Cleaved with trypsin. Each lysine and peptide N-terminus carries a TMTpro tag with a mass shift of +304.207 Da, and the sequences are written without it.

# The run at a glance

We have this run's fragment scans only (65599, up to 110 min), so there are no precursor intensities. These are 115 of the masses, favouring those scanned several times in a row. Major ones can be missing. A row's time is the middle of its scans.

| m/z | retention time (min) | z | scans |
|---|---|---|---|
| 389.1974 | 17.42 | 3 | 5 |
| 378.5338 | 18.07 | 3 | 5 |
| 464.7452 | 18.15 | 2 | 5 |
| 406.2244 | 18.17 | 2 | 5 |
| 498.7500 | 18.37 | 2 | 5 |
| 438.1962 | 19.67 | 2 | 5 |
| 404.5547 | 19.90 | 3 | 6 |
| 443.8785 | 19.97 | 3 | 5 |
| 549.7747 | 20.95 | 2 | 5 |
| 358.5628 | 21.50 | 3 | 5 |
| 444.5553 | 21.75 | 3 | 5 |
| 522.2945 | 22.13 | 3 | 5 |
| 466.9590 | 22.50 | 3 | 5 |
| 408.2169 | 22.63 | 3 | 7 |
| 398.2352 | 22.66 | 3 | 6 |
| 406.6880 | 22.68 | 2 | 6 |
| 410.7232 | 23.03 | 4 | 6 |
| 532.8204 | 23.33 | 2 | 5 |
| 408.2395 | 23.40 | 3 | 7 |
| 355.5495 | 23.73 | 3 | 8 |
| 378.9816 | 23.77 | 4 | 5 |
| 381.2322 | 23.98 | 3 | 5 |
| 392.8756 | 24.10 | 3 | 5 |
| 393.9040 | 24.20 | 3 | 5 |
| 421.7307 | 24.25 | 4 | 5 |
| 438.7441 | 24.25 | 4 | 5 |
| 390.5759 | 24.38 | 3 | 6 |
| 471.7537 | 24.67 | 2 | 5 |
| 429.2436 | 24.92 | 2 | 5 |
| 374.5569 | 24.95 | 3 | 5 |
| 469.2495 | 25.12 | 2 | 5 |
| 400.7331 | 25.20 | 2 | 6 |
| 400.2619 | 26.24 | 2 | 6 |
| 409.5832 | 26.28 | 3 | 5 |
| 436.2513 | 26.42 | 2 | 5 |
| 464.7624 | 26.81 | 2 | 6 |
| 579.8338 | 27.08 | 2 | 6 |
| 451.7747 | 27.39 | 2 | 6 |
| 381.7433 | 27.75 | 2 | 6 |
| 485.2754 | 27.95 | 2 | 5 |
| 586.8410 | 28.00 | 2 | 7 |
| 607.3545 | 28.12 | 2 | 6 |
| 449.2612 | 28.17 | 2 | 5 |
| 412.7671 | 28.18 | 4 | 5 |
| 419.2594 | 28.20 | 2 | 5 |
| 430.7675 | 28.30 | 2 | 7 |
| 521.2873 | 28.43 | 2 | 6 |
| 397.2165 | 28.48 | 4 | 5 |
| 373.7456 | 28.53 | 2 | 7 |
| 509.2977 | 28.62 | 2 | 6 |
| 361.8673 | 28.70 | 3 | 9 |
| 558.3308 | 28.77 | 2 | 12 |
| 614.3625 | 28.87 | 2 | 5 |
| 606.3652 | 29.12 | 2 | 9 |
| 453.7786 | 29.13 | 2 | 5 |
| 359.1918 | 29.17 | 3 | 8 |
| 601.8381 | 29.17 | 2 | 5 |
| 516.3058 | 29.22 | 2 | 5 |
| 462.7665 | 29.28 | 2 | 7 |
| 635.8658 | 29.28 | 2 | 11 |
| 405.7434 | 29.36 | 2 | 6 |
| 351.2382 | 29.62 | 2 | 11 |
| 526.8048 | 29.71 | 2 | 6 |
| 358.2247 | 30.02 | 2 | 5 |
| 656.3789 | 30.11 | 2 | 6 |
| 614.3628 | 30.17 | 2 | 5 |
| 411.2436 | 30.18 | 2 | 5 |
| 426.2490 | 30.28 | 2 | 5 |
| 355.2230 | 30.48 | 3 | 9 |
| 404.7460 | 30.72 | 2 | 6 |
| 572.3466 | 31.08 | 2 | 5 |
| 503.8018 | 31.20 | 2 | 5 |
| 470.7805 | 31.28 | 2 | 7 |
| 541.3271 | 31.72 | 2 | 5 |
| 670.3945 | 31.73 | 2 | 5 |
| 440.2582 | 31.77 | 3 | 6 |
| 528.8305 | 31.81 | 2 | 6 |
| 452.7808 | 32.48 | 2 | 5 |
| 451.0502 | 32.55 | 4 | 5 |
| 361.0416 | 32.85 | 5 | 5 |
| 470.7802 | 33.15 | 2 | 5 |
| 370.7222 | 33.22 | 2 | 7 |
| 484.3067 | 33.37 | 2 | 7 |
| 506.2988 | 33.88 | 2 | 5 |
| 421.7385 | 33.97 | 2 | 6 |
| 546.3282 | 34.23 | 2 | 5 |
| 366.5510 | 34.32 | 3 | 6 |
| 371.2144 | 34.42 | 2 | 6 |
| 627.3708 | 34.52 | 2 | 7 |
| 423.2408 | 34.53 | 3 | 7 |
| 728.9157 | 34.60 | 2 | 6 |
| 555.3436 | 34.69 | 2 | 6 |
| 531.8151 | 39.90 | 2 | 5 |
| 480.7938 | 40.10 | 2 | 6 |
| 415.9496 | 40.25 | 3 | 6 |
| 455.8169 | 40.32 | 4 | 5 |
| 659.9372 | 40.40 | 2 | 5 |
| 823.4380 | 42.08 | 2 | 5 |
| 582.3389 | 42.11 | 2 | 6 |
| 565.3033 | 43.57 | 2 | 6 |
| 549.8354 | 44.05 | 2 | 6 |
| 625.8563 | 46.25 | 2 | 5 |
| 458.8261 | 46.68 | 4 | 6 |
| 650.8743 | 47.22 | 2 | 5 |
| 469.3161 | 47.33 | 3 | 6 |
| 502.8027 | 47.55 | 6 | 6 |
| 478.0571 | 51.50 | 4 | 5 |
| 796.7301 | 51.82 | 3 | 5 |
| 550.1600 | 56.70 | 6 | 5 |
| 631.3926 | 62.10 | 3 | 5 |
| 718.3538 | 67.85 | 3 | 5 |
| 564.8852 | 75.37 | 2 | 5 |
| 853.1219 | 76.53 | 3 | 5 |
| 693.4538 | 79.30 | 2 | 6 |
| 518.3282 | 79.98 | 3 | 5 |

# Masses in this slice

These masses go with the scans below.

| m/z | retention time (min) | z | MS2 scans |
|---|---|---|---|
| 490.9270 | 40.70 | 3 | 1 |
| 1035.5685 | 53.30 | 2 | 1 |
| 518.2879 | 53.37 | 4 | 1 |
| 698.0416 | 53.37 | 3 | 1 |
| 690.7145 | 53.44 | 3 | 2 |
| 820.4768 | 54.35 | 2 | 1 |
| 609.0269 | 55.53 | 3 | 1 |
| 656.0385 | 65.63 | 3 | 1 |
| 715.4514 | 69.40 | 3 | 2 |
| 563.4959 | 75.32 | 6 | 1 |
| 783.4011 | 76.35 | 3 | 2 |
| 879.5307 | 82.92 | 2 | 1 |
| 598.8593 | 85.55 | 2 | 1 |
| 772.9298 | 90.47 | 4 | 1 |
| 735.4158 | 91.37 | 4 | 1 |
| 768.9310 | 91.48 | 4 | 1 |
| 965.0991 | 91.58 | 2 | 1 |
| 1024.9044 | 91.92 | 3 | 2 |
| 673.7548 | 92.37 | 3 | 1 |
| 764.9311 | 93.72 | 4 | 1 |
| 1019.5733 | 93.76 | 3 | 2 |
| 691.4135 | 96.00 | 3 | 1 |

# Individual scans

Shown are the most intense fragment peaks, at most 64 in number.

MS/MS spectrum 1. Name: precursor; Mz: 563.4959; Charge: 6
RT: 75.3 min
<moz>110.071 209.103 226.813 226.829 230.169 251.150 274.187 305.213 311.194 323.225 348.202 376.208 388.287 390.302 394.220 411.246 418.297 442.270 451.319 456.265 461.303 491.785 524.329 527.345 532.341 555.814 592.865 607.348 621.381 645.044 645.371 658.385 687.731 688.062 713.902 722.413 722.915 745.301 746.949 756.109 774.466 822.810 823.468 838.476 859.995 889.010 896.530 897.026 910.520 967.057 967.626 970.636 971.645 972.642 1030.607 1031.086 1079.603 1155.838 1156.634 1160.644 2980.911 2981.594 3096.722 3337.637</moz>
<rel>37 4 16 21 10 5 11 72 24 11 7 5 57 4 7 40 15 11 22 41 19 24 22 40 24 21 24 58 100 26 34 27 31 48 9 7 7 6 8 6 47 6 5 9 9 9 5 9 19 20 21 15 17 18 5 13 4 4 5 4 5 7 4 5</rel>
First choice: LNLEHAQILRPETIQMMKPLHVR
Chance of being right: 99%
Annotation:
- 110.071: imm. H
- 209.103: internal-HA
- 251.150: internal-LH
- 274.187: y(2)
- 305.213: tag ion
- 311.194: y(5)^2+
- 348.202: internal-PLH
- 390.302: a(1)
- 394.220: y(3)-NH3
- 411.246: y(3)
- 418.297: b(1)
- 456.265: b(5)^2+
- 491.785: b(6)^2+
- 524.329: y(4)
- 527.345: y(6)^2+
- 532.341: b(2)
- 555.814: b(7)^2+
- 592.865: y(7)^2+
- 607.348: b(13)^3+
- 621.381: y(5)
- 645.044: b(14)^3+
- 658.385: y(8)^2+
- 687.731: b(15)^3+
- 688.062: b(15)^3+ isotope
- 713.902: y(9)-NH3^2+
- 722.413: y(9)^2+
- 722.915: y(9)^2+ isotope
- 746.949: b(10)^2+
- 756.109: y(16)^3+
- 774.466: b(4)
- 859.995: b(12)^2+
- 910.520: b(13)^2+
- 967.057: b(14)^2+
- 1031.086: b(15)^2+

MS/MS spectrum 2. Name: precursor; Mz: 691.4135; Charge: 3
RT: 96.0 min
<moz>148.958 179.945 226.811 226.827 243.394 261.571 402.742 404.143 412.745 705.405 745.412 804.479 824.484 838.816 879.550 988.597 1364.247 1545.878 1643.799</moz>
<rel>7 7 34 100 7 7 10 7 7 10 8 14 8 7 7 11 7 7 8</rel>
First choice: ATDLVLAFLPFEK
Chance of being right: 90%
Annotation:
- 412.745: y(4)^2+
- 705.405: b(4)
- 804.479: b(5)
- 824.484: y(4)
- 988.597: b(7)

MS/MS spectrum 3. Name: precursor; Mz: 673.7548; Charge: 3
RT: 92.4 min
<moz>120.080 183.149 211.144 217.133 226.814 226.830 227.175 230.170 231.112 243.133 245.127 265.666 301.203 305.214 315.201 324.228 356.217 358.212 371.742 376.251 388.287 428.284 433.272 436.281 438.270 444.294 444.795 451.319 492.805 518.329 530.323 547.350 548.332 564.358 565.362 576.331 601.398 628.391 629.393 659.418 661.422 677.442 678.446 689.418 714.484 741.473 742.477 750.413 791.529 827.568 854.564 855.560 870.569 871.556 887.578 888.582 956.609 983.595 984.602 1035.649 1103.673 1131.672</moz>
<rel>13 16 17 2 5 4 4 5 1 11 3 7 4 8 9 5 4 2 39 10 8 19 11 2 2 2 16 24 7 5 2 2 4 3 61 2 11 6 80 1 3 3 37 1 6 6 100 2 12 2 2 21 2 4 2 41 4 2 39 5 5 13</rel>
First choice: AGPVLLEFPLLNK
Chance of being right: 99%
Annotation:
- 120.080: imm. F
- 183.149: internal-PL-CO
- 211.144: internal-PL
- 217.133: internal-FP-CO
- 227.175: internal-LL
- 243.133: internal-LE
- 245.127: internal-FP
- 305.214: tag ion
- 324.228: internal-PLL
- 356.217: internal-LLE
- 358.212: internal-FPL
- 376.251: b(1)
- 433.272: b(2)
- 436.281: y(5)-NH3^2+
- 438.270: internal-PLLN
- 444.795: y(5)^2+
- 451.319: y(1)
- 518.329: y(6)^2+
- 530.323: b(3)
- 547.350: y(2)-H2O
- 548.332: y(2)-NH3
- 565.362: y(2)
- 601.398: a(4)
- 629.393: b(4)
- 661.422: y(3)-NH3
- 678.446: y(3)
- 714.484: a(5)
- 742.477: b(5)
- 791.529: y(4)
- 827.568: a(6)
- 855.560: b(6)
- 871.556: y(5)-NH3
- 888.582: y(5)
- 956.609: a(7)
- 984.602: b(7)
- 1035.649: y(6)
- 1103.673: a(8)
- 1131.672: b(8)

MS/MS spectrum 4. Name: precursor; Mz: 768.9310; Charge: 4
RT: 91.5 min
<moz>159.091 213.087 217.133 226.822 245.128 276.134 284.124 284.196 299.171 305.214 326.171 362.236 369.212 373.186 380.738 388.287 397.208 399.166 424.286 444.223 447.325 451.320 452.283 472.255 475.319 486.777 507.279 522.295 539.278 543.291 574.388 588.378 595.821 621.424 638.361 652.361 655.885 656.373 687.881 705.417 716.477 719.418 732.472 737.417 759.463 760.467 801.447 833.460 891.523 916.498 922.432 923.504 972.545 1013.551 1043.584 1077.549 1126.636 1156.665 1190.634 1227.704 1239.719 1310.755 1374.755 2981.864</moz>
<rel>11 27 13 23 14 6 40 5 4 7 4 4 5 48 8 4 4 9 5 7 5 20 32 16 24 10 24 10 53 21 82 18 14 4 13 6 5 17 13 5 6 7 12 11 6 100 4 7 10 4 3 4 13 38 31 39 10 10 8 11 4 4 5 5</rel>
First choice: GIVWPDAIAPFQVAILPM(ox)NMHK
Chance of being right: 99%
Annotation:
- 159.091: imm. W
- 213.087: internal-PD
- 217.133: internal-PF-CO
- 245.128: internal-PF
- 276.134: internal-FQ
- 284.124: internal-PDA
- 284.196: internal-VAI
- 299.171: internal-QVA
- 305.214: tag ion
- 362.236: b(1)
- 373.186: internal-PFQ
- 397.208: internal-PDAI
- 399.166: internal-WPD
- 444.223: internal-APFQ
- 447.325: a(2)
- 451.320: y(1)
- 472.255: internal-PFQV
- 475.319: b(2)
- 507.279: y(6)-CH4SO^2+
- 539.278: y(6)^2+
- 543.291: internal-PFQVA
- 574.388: b(3)
- 588.378: y(2)
- 595.821: y(7)^2+
- 652.361: y(8)^2+
- 655.885: y(9)-CH4SO^2+
- 656.373: internal-PFQVAI
- 687.881: y(9)^2+
- 705.417: y(10)-CH4SO^2+
- 719.418: y(3)
- 732.472: a(4)
- 737.417: y(10)^2+
- 760.467: b(4)
- 801.447: y(11)^2+
- 833.460: y(4)
- 916.498: y(5)-CH4SO
- 923.504: y(13)^2+
- 972.545: b(6)
- 1013.551: y(6)-CH4SO
- 1043.584: b(7)
- 1077.549: y(6)
- 1126.636: y(7)-CH4SO
- 1156.665: b(8)
- 1190.634: y(7)
- 1227.704: b(9)
- 1239.719: y(8)-CH4SO
- 1310.755: y(9)-CH4SO
- 1374.755: y(9)

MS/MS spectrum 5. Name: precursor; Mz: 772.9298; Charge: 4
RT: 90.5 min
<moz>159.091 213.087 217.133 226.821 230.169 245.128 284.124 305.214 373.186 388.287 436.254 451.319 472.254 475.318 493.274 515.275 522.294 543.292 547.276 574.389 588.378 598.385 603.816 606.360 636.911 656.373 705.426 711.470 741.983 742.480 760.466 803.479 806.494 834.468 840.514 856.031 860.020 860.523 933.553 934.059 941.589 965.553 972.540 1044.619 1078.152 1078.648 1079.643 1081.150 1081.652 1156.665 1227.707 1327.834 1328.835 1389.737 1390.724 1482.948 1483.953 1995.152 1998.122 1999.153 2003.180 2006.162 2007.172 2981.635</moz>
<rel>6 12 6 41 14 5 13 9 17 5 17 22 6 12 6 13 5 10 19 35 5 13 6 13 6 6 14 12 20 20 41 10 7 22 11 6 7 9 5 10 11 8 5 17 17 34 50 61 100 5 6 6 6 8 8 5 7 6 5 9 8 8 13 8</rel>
Relative to scan 4, this peptide measures about 16.00 Da heavier. The peaks in common include scan 4's b(2), b(3), b(4), b(6), b(8), b(9), y(1) and y(2). Moved by the same mass, divided by the ion's charge: that scan's y(6)^2+ to 547.276, y(7)^2+ to 603.816.
First choice: GIVWPDAIAPFQVAILPM(ox)NM(ox)HK
Chance of being right: 99%
Annotation:
- 159.091: imm. W
- 305.214: tag ion
- 451.319: y(1)
- 475.318: b(2)
- 515.275: y(6)-CH4SO^2+
- 547.276: y(6)^2+
- 574.389: b(3)
- 588.378: y(2)
- 603.816: y(7)^2+
- 760.466: b(4)
- 972.540: b(6)
- 1156.665: b(8)
- 1227.707: b(9)

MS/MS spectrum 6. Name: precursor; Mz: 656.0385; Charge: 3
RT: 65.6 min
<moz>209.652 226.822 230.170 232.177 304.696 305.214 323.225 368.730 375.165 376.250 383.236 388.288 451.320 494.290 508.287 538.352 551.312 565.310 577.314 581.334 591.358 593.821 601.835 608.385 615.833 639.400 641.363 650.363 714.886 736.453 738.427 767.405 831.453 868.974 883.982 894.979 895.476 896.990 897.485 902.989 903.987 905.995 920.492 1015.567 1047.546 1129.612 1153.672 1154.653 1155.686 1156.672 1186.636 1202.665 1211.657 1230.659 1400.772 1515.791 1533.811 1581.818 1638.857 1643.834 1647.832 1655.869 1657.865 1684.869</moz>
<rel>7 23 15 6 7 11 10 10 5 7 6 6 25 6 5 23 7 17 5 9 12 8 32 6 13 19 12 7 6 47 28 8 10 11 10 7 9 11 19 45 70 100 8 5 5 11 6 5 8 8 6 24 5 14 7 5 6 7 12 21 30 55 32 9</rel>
First choice: FRFPYNTPTSK
Chance of being right: 99%
Annotation:
- 304.696: b(2)^2+
- 305.214: tag ion
- 368.730: y(4)^2+
- 375.165: internal-PYN
- 451.320: y(1)
- 508.287: b(5)^2+
- 538.352: y(2)
- 565.310: b(6)^2+
- 591.358: b(2)-NH3
- 608.385: b(2)
- 615.833: b(7)^2+
- 639.400: y(3)
- 650.363: parent-NH3^3+
- 714.886: b(9)^2+
- 736.453: y(4)
- 738.427: b(3)-NH3
- 1015.567: b(5)
- 1129.612: b(6)
- 1202.665: a(7)
- 1211.657: y(8)
- 1230.659: b(7)
- 1515.791: b(10)

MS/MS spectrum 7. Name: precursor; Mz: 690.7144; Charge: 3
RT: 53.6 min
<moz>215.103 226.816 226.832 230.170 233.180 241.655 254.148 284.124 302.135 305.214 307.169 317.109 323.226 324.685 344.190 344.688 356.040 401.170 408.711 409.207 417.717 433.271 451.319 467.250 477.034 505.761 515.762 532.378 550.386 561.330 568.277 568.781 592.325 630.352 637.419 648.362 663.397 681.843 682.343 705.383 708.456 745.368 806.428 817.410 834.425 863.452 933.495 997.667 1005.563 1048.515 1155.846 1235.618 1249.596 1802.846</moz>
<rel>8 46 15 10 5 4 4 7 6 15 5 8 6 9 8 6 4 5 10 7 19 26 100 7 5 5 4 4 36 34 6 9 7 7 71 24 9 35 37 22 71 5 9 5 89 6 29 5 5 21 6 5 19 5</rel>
First choice: QQSGEVDSNLASVK
Chance of being right: 99%
Annotation:
- 215.103: internal-VD
- 284.124: internal-VDS-H2O
- 302.135: internal-VDS
- 305.214: tag ion
- 317.109: internal-DSN
- 433.271: b(1)
- 451.319: y(1)
- 532.378: y(2)-H2O
- 550.386: y(2)
- 561.330: b(2)
- 630.352: b(3)-H2O
- 637.419: y(3)
- 648.362: b(3)
- 705.383: b(4)
- 708.456: y(4)
- 806.428: a(5)
- 834.425: b(5)
- 933.495: b(6)
- 1048.515: b(7)
- 1249.596: b(9)

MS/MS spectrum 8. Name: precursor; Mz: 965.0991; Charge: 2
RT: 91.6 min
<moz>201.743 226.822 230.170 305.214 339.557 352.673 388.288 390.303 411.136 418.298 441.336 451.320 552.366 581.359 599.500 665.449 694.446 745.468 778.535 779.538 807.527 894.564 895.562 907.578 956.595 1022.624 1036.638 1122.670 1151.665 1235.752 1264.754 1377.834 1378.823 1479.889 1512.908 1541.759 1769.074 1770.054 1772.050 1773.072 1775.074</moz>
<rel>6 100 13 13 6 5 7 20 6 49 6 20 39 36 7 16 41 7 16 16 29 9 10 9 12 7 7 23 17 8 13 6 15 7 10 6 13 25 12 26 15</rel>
First choice: LYLLSQELLTK
Chance of being right: 99%
Annotation:
- 305.214: tag ion
- 390.303: a(1)
- 418.298: b(1)
- 451.320: y(1)
- 552.366: y(2)
- 581.359: b(2)
- 665.449: y(3)
- 694.446: b(3)
- 778.535: y(4)
- 779.538: a(4)
- 807.527: b(4)
- 894.564: b(5)
- 895.562: b(5) isotope
- 907.578: y(5)
- 956.595: parent-NH3^2+
- 1022.624: b(6)
- 1122.670: y(7)
- 1151.665: b(7)
- 1235.752: y(8)
- 1264.754: b(8)
- 1377.834: b(9)

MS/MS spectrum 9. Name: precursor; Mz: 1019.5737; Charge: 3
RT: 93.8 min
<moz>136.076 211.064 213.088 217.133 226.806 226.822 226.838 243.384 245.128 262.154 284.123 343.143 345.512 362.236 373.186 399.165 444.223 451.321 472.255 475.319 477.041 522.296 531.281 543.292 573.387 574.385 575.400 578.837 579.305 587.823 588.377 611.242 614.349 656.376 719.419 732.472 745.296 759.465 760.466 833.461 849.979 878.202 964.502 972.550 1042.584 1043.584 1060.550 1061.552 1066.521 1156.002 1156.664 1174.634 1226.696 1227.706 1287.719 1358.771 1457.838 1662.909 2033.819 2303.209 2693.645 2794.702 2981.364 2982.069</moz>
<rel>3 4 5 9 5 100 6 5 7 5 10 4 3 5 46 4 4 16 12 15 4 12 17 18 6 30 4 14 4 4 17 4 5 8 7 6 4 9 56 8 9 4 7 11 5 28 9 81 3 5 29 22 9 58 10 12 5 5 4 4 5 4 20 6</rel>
Against scan 4, the neutral mass is about 16.00 Da lighter. Shared peaks include scan 4's b(6), b(7), b(8), b(9), y(1), y(2), y(3) and y(4). Moved by the same mass, divided by the ion's charge: scan 4's y(6) to 1061.552, y(6)^2+ to 531.281, y(7) to 1174.634, y(7)^2+ to 587.823, y(9) to 1358.771.
First choice: GIVWPDAIAPFQVAILPMNMHK
Chance of being right: 99%
Annotation:
- 213.088: internal-PD
- 217.133: internal-PF-CO
- 245.128: internal-PF
- 284.123: internal-PDA
- 343.143: internal-PMN
- 362.236: b(1)
- 373.186: internal-PFQ
- 399.165: internal-WPD
- 444.223: internal-APFQ
- 451.321: y(1)
- 472.255: internal-PFQV
- 475.319: b(2)
- 531.281: y(6)^2+
- 543.292: internal-PFQVA
- 574.385: b(3)
- 579.305: y(7)-NH3^2+
- 587.823: y(7)^2+
- 588.377: y(2)
- 611.242: internal-PMNMH
- 656.376: internal-PFQVAI
- 719.419: y(3)
- 732.472: a(4)
- 760.466: b(4)
- 833.461: y(4)
- 964.502: y(5)
- 972.550: b(6)
- 1043.584: b(7)
- 1061.552: y(6)
- 1156.664: b(8)
- 1174.634: y(7)
- 1227.706: b(9)
- 1287.719: y(8)
- 1358.771: y(9)
- 1457.838: y(10)

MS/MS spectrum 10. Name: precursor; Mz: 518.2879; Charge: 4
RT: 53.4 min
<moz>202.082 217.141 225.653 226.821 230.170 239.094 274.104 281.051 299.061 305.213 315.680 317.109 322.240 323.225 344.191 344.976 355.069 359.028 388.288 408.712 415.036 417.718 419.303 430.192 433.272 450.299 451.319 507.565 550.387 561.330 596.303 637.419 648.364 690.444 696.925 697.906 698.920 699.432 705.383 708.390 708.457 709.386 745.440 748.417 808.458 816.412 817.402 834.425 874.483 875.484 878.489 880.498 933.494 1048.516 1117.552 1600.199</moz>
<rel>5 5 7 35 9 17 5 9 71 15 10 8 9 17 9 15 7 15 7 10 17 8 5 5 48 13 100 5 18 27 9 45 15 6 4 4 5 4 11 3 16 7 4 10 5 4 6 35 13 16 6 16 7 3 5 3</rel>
The same neutral mass as scan 7, in a different charge state and at about the same time. Shared peaks include scan 7's b(4), b(5), b(6), b(7), y(1), y(2), y(3) and y(4).
First choice: QQSGEVDSNLASVK
Chance of being right: 99%
Annotation:
- 202.082: internal-SN
- 274.104: internal-SGE
- 305.213: tag ion
- 317.109: internal-DSN
- 430.192: internal-DSNL
- 433.272: b(1)
- 451.319: y(1)
- 550.387: y(2)
- 561.330: b(2)
- 637.419: y(3)
- 648.364: b(3)
- 690.444: y(4)-H2O
- 705.383: b(4)
- 708.457: y(4)
- 816.412: b(5)-H2O
- 817.402: b(5)-NH3
- 834.425: b(5)
- 933.494: b(6)
- 1048.516: b(7)
- 1117.552: b(8)-H2O

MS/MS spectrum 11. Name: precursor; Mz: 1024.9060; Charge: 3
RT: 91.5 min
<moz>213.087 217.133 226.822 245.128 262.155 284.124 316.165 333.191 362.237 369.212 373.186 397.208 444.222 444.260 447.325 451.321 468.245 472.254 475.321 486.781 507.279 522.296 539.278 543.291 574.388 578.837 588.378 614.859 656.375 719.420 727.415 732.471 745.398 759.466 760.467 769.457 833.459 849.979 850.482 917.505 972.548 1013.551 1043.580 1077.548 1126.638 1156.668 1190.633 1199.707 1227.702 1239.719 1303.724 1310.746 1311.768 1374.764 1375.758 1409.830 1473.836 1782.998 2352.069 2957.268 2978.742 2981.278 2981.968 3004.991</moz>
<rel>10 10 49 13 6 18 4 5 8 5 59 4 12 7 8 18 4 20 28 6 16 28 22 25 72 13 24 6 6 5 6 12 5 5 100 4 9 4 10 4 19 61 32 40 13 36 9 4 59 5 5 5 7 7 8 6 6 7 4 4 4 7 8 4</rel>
The same neutral mass as scan 4, at another charge and at about the same time. The peaks in common include that scan's y(1), y(2), y(3), y(4), y(6), y(6)^2+, y(7) and y(9).
First choice: GIVWPDAIAPFQVAILPM(ox)NMHK
Chance of being right: 99%
Annotation:
- 213.087: internal-PD
- 217.133: internal-PF-CO
- 245.128: internal-PF
- 284.124: internal-PDA
- 316.165: internal-APF
- 362.237: b(1)
- 373.186: internal-PFQ
- 397.208: internal-PDAI
- 444.222: internal-APFQ
- 447.325: a(2)
- 451.321: y(1)
- 468.245: internal-PDAIA
- 472.254: internal-PFQV
- 475.321: b(2)
- 507.279: y(6)-CH4SO^2+
- 539.278: y(6)^2+
- 543.291: internal-PFQVA
- 574.388: b(3)
- 588.378: y(2)
- 656.375: internal-PFQVAI
- 719.420: y(3)
- 732.471: a(4)
- 760.467: b(4)
- 833.459: y(4)
- 972.548: b(6)
- 1013.551: y(6)-CH4SO
- 1043.580: b(7)
- 1077.548: y(6)
- 1126.638: y(7)-CH4SO
- 1156.668: b(8)
- 1190.633: y(7)
- 1199.707: a(9)
- 1227.702: b(9)
- 1239.719: y(8)-CH4SO
- 1303.724: y(8)
- 1374.764: y(9)
- 1375.758: y(9) isotope
- 1409.830: y(10)-CH4SO
- 1473.836: y(10)

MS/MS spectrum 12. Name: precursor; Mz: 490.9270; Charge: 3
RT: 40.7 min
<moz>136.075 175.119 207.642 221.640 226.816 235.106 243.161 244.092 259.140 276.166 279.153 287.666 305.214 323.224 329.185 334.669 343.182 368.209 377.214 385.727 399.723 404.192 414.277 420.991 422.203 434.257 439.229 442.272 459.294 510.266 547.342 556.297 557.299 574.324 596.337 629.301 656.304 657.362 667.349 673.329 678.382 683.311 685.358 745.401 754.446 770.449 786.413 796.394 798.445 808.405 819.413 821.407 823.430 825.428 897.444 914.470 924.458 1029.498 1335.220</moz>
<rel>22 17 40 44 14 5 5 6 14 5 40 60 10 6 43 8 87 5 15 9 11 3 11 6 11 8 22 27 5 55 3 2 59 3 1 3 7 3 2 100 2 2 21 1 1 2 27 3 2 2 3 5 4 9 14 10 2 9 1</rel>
First choice: HDQIYAYTR
Chance of being right: 99%
Annotation:
- 136.075: imm. Y
- 175.119: y(1)
- 221.640: b(1)^2+
- 235.106: internal-YA
- 244.092: internal-DQ
- 259.140: y(2)-NH3
- 276.166: y(2)
- 279.153: b(2)^2+
- 305.214: tag ion
- 334.669: b(3)-NH3^2+
- 343.182: b(3)^2+
- 399.723: b(4)^2+
- 414.277: a(1)
- 422.203: y(3)-NH3
- 439.229: y(3)
- 442.272: b(1)
- 510.266: y(4)
- 557.299: b(2)
- 656.304: y(5)-NH3
- 657.362: a(3)
- 667.349: b(3)-H2O
- 673.329: y(5)
- 685.358: b(3)
- 770.449: a(4)
- 786.413: y(6)
- 798.445: b(4)
- 897.444: y(7)-NH3
- 914.470: y(7)
- 1029.498: y(8)

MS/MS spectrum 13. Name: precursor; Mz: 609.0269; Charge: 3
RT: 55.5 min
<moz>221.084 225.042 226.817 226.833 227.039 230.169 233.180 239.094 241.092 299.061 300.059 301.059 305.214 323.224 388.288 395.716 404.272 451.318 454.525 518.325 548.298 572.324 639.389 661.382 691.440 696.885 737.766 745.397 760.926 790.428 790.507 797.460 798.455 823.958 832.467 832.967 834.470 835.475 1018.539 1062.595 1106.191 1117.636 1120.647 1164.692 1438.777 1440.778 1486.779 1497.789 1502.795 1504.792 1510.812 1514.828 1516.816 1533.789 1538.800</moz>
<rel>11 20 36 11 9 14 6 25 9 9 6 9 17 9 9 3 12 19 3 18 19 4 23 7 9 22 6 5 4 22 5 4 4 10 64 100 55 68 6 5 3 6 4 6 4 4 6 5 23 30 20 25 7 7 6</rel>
First choice: GADLEVEVTRK
Chance of being right: 99%
Annotation:
- 305.214: tag ion
- 404.272: y(4)^2+
- 451.318: y(1)
- 518.325: y(6)^2+
- 548.298: b(3)
- 639.389: y(8)^2+
- 661.382: b(4)
- 691.440: y(3)-NH3
- 790.428: b(5)
- 790.507: y(4)-NH3
- 1018.539: b(7)
- 1164.692: y(7)

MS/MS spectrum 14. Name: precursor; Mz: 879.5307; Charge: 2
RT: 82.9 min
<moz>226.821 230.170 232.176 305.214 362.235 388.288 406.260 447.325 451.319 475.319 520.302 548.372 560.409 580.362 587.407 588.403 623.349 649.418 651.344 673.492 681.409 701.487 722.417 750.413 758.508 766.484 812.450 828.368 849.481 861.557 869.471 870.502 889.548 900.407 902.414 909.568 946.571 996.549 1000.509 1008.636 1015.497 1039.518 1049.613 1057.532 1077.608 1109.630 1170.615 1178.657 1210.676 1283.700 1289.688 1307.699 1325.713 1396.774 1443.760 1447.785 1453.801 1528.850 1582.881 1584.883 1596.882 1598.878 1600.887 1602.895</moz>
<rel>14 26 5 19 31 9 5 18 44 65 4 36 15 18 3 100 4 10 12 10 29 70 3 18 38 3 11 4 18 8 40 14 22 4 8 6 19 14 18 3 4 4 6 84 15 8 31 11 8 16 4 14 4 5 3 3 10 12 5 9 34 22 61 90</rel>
First choice: TNMVVFLTPK
Chance of being right: 99%
Annotation:
- 305.214: tag ion
- 406.260: b(1)
- 451.319: y(1)
- 520.302: b(2)
- 548.372: y(2)
- 623.349: a(3)
- 649.418: y(3)
- 651.344: b(3)
- 722.417: a(4)
- 750.413: b(4)
- 849.481: b(5)
- 909.568: y(5)
- 996.549: b(6)
- 1008.636: y(6)
- 1109.630: b(7)
- 1210.676: b(8)
Another precursor seems to contribute: GLLIGMGMTEK [z=2] - b(2) 475.319, y(2) 580.362, b(3) 588.403, y(3) 681.409, b(4) 701.487, b(5) 758.508, y(4) 812.450, y(5) 869.471, b(6) 889.548, b(7) 946.571, y(6) 1000.509, y(7) 1057.532, b(8) 1077.608, y(8) 1170.615, b(9) 1178.657, y(9) 1283.700, b(10) 1307.699, y(10) 1396.774

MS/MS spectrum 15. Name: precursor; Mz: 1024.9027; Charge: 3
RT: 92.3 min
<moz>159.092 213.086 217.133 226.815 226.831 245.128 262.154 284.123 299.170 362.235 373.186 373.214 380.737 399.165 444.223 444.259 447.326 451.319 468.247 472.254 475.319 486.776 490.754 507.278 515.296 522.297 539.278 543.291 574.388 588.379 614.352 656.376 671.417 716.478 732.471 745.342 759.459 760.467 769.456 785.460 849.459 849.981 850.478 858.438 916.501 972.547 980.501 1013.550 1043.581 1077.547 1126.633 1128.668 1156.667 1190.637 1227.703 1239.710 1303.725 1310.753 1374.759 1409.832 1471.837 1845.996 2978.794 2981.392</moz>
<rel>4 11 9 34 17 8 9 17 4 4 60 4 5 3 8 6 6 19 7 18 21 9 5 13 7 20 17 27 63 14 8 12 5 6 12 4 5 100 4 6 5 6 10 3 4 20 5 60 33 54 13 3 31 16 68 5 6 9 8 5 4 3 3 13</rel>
Same neutral mass as scan 4, in a different charge state. A modification may sit on another residue here, which would move the fragments between the two sites. Shared peaks include scan 4's b(8), b(9), y(1), y(2), y(6), y(6)^2+, y(7) and y(9).
First choice: GIVWPDAIAPFQVAILPMNM(ox)HK
Chance of being right: 98%
Annotation:
- 159.092: imm. W
- 213.086: internal-PD
- 217.133: internal-PF-CO
- 245.128: internal-PF
- 284.123: internal-PDA
- 299.170: internal-QVA
- 362.235: b(1)
- 373.186: internal-PFQ
- 399.165: internal-WPD
- 444.223: internal-APFQ
- 447.326: a(2)
- 451.319: y(1)
- 468.247: internal-PDAIA
- 472.254: internal-PFQV
- 475.319: b(2)
- 490.754: y(5)^2+
- 507.278: y(6)-CH4SO^2+
- 539.278: y(6)^2+
- 543.291: internal-PFQVA
- 574.388: b(3)
- 588.379: y(2)
- 656.376: internal-PFQVAI
- 671.417: y(3)-CH4SO
- 732.471: a(4)
- 760.467: b(4)
- 785.460: y(4)-CH4SO
- 849.459: y(4)
- 916.501: y(5)-CH4SO
- 972.547: b(6)
- 980.501: y(5)
- 1013.550: y(6)-CH4SO
- 1043.581: b(7)
- 1077.547: y(6)
- 1126.633: y(7)-CH4SO
- 1128.668: a(8)
- 1156.667: b(8)
- 1190.637: y(7)
- 1227.703: b(9)
- 1303.725: y(8)
- 1310.753: y(9)-CH4SO
- 1374.759: y(9)
- 1409.832: y(10)-CH4SO
- 1471.837: b(11)
- 1845.996: y(13)

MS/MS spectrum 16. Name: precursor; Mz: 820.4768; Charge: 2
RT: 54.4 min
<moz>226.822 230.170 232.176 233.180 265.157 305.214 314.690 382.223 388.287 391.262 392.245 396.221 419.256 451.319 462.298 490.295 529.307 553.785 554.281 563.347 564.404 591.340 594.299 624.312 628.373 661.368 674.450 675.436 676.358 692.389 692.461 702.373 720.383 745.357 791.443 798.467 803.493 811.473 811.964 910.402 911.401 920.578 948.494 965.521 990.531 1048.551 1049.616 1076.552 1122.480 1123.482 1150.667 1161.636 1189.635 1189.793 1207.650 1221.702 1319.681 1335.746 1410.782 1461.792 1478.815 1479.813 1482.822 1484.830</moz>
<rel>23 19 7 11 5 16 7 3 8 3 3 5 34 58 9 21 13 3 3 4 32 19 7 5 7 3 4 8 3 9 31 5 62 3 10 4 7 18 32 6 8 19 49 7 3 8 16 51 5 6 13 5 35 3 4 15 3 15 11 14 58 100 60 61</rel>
First choice: NATEVEQLK
Chance of being right: 99%
Annotation:
- 305.214: tag ion
- 391.262: a(1)
- 419.256: b(1)
- 451.319: y(1)
- 462.298: a(2)
- 490.295: b(2)
- 563.347: a(3)
- 564.404: y(2)
- 591.340: b(3)
- 674.450: y(3)-H2O
- 675.436: y(3)-NH3
- 692.389: a(4)
- 692.461: y(3)
- 702.373: b(4)-H2O
- 720.383: b(4)
- 803.493: y(4)-H2O
- 811.473: parent-H2O^2+
- 811.964: parent-NH3^2+
- 920.578: y(5)
- 948.494: b(6)
- 1048.551: a(7)
- 1049.616: y(6)
- 1076.552: b(7)
- 1150.667: y(7)
- 1161.636: a(8)
- 1189.635: b(8)
- 1221.702: y(8)
Another precursor seems to contribute: SHVYWEGTAPDGSGDGNFTR [z=3] - b(2) 529.307, y(5) 594.299, b(3) 628.373, y(9) 910.402, y(11) 1122.480

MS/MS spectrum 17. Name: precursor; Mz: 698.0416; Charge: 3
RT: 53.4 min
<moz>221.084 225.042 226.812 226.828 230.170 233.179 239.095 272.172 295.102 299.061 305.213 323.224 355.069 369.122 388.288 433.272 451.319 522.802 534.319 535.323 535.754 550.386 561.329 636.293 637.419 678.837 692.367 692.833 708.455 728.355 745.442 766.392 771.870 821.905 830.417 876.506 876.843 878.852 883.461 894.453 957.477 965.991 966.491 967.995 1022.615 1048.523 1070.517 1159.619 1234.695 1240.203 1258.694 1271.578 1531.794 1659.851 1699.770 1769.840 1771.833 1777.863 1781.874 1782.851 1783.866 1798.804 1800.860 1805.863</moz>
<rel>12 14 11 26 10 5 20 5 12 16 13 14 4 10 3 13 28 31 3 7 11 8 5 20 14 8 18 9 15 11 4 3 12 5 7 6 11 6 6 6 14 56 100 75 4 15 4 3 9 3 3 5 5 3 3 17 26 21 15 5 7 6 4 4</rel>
Compared with scan 10, the neutral mass is about 21.98 Da heavier. The peaks in common include scan 10's b(1), b(2), y(1), y(2), y(3) and y(4). Shifted by that mass: that scan's b(7) to 1070.517.
First choice: QQSGEVDSNLASVK with a sodium ion in place of a proton (+21.982 Da) (unlocalised)
Chance of being right: 90%
Annotation:
- 305.213: tag ion
- 433.272: b(1)
- 451.319: y(1)
- 550.386: y(2)
- 561.329: b(2)
- 637.419: y(3)
- 692.367: parent-NH3^3+
- 708.455: y(4)
- 766.392: y(12)^2+
- 821.905: y(13)-NH3^2+
- 830.417: y(13)^2+
- 1022.615: y(7)
- 1070.517: b(7)
- 1159.619: y(8)
- 1258.694: y(9)
- 1271.578: b(9)
- 1531.794: y(12)
- 1659.851: y(13)

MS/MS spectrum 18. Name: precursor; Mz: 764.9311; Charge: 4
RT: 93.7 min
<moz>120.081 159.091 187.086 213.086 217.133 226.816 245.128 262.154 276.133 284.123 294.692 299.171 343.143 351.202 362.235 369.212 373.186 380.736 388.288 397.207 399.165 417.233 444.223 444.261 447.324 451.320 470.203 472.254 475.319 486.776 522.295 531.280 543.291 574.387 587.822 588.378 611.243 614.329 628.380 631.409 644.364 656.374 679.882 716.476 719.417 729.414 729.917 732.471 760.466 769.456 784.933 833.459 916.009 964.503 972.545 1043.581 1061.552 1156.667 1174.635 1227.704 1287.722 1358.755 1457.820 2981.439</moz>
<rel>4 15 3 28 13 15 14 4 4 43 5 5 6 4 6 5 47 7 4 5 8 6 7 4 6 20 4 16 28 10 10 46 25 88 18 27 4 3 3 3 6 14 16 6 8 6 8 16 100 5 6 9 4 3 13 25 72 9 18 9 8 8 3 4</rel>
Same neutral mass as scan 9, in a different charge state and at about the same time. The peaks in common include scan 9's y(5), y(6), y(6)^2+, y(7), y(7)^2+, y(8), y(9) and y(10).
First choice: GIVWPDAIAPFQVAILPMNMHK
Chance of being right: 99%
Annotation:
- 120.081: imm. F
- 159.091: imm. W
- 213.086: internal-PD
- 217.133: internal-PF-CO
- 245.128: internal-PF
- 276.133: internal-FQ
- 284.123: internal-PDA
- 294.692: y(2)^2+
- 299.171: internal-QVA
- 343.143: internal-PMN
- 362.235: b(1)
- 373.186: internal-PFQ
- 397.207: internal-PDAI
- 399.165: internal-WPD
- 417.233: y(4)^2+
- 444.223: internal-APFQ
- 447.324: a(2)
- 451.320: y(1)
- 470.203: internal-WPDA
- 472.254: internal-PFQV
- 475.319: b(2)
- 531.280: y(6)^2+
- 543.291: internal-PFQVA
- 574.387: b(3)
- 587.822: y(7)^2+
- 588.378: y(2)
- 611.243: internal-PMNMH
- 644.364: y(8)^2+
- 656.374: internal-PFQVAI
- 679.882: y(9)^2+
- 719.417: y(3)
- 729.414: y(10)^2+
- 729.917: y(10)^2+ isotope
- 732.471: a(4)
- 760.466: b(4)
- 784.933: y(11)-NH3^2+
- 833.459: y(4)
- 964.503: y(5)
- 972.545: b(6)
- 1043.581: b(7)
- 1061.552: y(6)
- 1156.667: b(8)
- 1174.635: y(7)
- 1227.704: b(9)
- 1287.722: y(8)
- 1358.755: y(9)
- 1457.820: y(10)

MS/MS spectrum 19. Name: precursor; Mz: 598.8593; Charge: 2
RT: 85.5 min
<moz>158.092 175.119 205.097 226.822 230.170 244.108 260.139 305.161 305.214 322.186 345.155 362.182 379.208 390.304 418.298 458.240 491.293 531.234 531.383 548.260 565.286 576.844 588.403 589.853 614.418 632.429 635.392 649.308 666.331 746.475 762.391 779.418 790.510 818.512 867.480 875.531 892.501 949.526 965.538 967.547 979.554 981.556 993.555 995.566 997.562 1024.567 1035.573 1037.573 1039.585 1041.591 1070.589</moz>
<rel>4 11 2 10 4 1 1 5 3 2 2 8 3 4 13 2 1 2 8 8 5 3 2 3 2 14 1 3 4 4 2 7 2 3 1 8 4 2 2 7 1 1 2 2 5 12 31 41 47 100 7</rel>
First choice: LLTWGFR
Chance of being right: 99%
Annotation:
- 158.092: y(1)-NH3
- 175.119: y(1)
- 305.161: y(2)-NH3
- 305.214: tag ion
- 322.186: y(2)
- 345.155: internal-TWG
- 362.182: y(3)-NH3
- 379.208: y(3)
- 390.304: a(1)
- 418.298: b(1)
- 458.240: internal-LTWG
- 531.383: b(2)
- 548.260: y(4)-NH3
- 565.286: y(4)
- 589.853: parent-H2O^2+
- 614.418: b(3)-H2O
- 632.429: b(3)
- 649.308: y(5)-NH3
- 666.331: y(5)
- 762.391: y(6)-NH3
- 779.418: y(6)
- 790.510: a(4)
- 818.512: b(4)
- 875.531: b(5)

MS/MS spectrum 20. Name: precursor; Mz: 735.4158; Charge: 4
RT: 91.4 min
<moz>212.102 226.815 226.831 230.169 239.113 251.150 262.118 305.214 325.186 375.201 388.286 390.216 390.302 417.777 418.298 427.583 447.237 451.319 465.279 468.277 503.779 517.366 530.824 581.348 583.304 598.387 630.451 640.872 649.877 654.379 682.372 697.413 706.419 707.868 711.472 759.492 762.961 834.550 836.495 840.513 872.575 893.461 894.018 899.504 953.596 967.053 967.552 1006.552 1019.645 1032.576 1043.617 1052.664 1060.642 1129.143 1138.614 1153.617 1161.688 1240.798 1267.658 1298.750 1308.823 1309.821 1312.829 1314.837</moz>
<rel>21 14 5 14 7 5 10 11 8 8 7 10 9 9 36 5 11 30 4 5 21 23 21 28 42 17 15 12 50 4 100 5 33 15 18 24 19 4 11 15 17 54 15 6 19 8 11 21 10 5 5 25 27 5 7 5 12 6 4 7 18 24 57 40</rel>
First choice: YDVPNLFNFLLHTPEGGLRK
Chance of being right: 99%
Annotation:
- 212.102: internal-PN
- 239.113: internal-HT
- 251.150: internal-LH
- 262.118: internal-FN
- 305.214: tag ion
- 325.186: internal-PNL
- 375.201: internal-NLF
- 417.777: y(5)^2+
- 451.319: y(1)
- 465.279: internal-LLHT
- 468.277: b(1)
- 530.824: y(7)^2+
- 581.348: y(8)^2+
- 583.304: b(2)
- 640.872: y(9)-H2O^2+
- 649.877: y(9)^2+
- 654.379: a(3)
- 682.372: b(3)
- 697.413: y(10)-H2O^2+
- 706.419: y(10)^2+
- 762.961: y(11)^2+
- 834.550: y(5)
- 836.495: y(12)^2+
- 893.461: b(5)
- 967.053: y(14)^2+
- 967.552: y(14)^2+ isotope
- 1006.552: b(6)
- 1043.617: y(7)-NH3
- 1060.642: y(7)
- 1129.143: y(17)^2+
- 1153.617: b(7)
- 1161.688: y(8)
- 1267.658: b(8)
- 1298.750: y(9)
Another precursor seems to contribute: IVLELFK [z=2] - b(2) 517.366, y(2) 598.387, b(3) 630.451, y(3) 711.472, b(4) 759.492, y(4) 840.513, b(5) 872.575, y(5) 953.596, b(6) 1019.645, y(6) 1052.664

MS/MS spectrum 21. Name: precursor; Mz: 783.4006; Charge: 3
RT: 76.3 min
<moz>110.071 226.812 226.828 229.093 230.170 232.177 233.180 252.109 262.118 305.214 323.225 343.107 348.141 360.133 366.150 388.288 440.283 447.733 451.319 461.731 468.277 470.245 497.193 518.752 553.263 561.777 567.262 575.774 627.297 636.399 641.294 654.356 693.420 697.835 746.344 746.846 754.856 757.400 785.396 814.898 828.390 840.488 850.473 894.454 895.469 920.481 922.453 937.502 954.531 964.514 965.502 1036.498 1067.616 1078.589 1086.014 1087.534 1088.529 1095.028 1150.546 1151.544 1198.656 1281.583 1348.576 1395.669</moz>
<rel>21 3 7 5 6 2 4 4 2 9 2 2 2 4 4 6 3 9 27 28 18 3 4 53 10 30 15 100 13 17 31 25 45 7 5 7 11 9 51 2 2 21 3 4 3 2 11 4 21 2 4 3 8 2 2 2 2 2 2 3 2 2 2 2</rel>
First choice: YWMHNNMLNFGGQK
Chance of being right: 99%
Annotation:
- 110.071: imm. H
- 229.093: internal-NN
- 252.109: internal-HN
- 262.118: internal-NF
- 305.214: tag ion
- 360.133: internal-NNM
- 366.150: internal-HNN
- 440.283: a(1)
- 451.319: y(1)
- 461.731: b(4)^2+
- 468.277: b(1)
- 497.193: internal-MHNN
- 518.752: b(5)^2+
- 567.262: b(6)-NH3^2+
- 575.774: b(6)^2+
- 636.399: y(3)
- 641.294: b(7)^2+
- 654.356: b(2)
- 693.420: y(4)
- 697.835: b(8)^2+
- 746.344: b(9)-NH3^2+
- 746.846: b(9)-NH3^2+ isotope
- 754.856: b(9)^2+
- 757.400: a(3)
- 785.396: b(3)
- 828.390: b(10)^2+
- 840.488: y(5)
- 894.454: a(4)
- 922.453: b(4)
- 937.502: y(6)-NH3
- 954.531: y(6)
- 1036.498: b(5)
- 1067.616: y(7)
- 1150.546: b(6)
- 1151.544: b(6) isotope
- 1198.656: y(8)
- 1281.583: b(7)

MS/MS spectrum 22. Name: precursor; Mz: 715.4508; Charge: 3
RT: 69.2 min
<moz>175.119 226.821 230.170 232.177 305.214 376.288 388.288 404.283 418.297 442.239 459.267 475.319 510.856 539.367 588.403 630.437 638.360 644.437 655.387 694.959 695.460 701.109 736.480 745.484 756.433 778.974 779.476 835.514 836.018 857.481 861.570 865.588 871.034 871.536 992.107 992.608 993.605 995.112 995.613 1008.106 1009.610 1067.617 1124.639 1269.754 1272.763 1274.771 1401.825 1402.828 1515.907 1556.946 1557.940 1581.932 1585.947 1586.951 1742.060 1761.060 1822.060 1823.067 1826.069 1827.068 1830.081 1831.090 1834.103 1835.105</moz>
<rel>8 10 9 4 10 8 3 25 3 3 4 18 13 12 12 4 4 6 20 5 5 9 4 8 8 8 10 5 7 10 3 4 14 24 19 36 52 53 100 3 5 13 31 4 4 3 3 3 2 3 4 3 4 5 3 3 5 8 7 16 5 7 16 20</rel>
First choice: VAIKGPLTTPVGGGIR
Chance of being right: 99%
Annotation:
- 175.119: y(1)
- 305.214: tag ion
- 376.288: a(1)
- 404.283: b(1)
- 442.239: y(5)-NH3
- 459.267: y(5)
- 475.319: b(2)
- 510.856: b(4)^2+
- 539.367: b(5)^2+
- 588.403: b(3)
- 638.360: y(7)-NH3
- 644.437: b(7)^2+
- 655.387: y(7)
- 694.959: b(8)^2+
- 695.460: b(8)^2+ isotope
- 736.480: b(9)-H2O^2+
- 745.484: b(9)^2+
- 756.433: y(8)
- 778.974: y(13)^2+
- 779.476: y(13)^2+ isotope
- 835.514: y(14)^2+
- 836.018: y(14)^2+ isotope
- 857.481: y(9)
- 871.034: y(15)^2+
- 871.536: y(15)^2+ isotope
- 1067.617: y(11)
- 1124.639: y(12)
- 1556.946: y(13)
- 1557.940: y(13) isotope

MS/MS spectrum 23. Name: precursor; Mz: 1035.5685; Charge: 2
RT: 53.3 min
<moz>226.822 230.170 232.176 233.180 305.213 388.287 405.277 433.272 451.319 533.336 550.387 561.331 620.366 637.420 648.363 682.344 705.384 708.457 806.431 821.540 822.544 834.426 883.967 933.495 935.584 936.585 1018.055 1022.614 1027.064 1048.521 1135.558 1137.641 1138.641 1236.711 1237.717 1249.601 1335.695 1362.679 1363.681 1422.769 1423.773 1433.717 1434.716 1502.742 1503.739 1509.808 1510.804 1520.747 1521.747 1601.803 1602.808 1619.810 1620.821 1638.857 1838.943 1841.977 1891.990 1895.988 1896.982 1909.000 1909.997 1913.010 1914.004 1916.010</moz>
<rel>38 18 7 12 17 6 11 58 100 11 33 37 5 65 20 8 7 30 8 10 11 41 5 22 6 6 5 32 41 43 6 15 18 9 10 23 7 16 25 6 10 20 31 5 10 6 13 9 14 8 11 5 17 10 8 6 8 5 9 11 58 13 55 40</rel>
Same neutral mass as scan 10, at another charge and at about the same time. Recurring here: that scan's b(4), b(5), b(6), b(7), y(1), y(2), y(3) and y(4).
First choice: QQSGEVDSNLASVK
Chance of being right: 99%
Annotation:
- 305.213: tag ion
- 405.277: a(1)
- 433.272: b(1)
- 451.319: y(1)
- 533.336: a(2)
- 550.387: y(2)
- 561.331: b(2)
- 620.366: a(3)
- 637.420: y(3)
- 648.363: b(3)
- 705.384: b(4)
- 708.457: y(4)
- 806.431: a(5)
- 821.540: y(5)
- 834.426: b(5)
- 933.495: b(6)
- 935.584: y(6)
- 936.585: y(6) isotope
- 1022.614: y(7)
- 1027.064: parent-NH3^2+
- 1048.521: b(7)
- 1135.558: b(8)
- 1137.641: y(8)
- 1138.641: y(8) isotope
- 1236.711: y(9)
- 1237.717: y(9) isotope
- 1249.601: b(9)
- 1362.679: b(10)
- 1363.681: b(10) isotope
- 1422.769: y(11)
- 1423.773: y(11) isotope
- 1433.717: b(11)
- 1434.716: b(11) isotope
- 1502.742: b(12)-H2O
- 1509.808: y(12)
- 1520.747: b(12)
- 1521.747: b(12) isotope
- 1601.803: b(13)-H2O
- 1602.808: b(13)-H2O isotope
- 1619.810: b(13)

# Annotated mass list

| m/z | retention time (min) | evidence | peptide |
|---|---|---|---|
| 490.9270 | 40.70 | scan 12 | HDQIYAYTR |
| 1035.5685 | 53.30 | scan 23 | QQSGEVDSNLASVK |
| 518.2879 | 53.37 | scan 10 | QQSGEVDSNLASVK |
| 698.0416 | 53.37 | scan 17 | QQSGEVDSNLASVK + a sodium ion in place of a proton (+21.982 Da) (site open) |
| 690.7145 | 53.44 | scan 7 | QQSGEVDSNLASVK |
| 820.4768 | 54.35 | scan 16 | NATEVEQLK |
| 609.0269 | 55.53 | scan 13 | GADLEVEVTRK |
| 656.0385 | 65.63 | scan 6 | FRFPYNTPTSK |
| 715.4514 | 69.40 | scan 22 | VAIKGPLTTPVGGGIR |
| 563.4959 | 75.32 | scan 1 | LNLEHAQILRPETIQMMKPLHVR |
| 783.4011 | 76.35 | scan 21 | YWMHNNMLNFGGQK |
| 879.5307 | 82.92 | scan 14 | TNMVVFLTPK |
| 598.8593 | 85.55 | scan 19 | LLTWGFR |
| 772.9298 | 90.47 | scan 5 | GIVWPDAIAPFQVAILPM(ox)NM(ox)HK |
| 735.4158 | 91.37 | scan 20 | YDVPNLFNFLLHTPEGGLRK |
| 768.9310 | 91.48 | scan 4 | GIVWPDAIAPFQVAILPM(ox)NMHK |
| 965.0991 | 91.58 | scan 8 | LYLLSQELLTK |
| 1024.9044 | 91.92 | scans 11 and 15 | GIVWPDAIAPFQVAILPM(ox)NMHK |
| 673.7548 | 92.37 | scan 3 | AGPVLLEFPLLNK |
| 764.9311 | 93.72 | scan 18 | GIVWPDAIAPFQVAILPMNMHK |
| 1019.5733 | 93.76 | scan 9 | GIVWPDAIAPFQVAILPMNMHK |
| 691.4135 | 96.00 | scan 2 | ATDLVLAFLPFEK |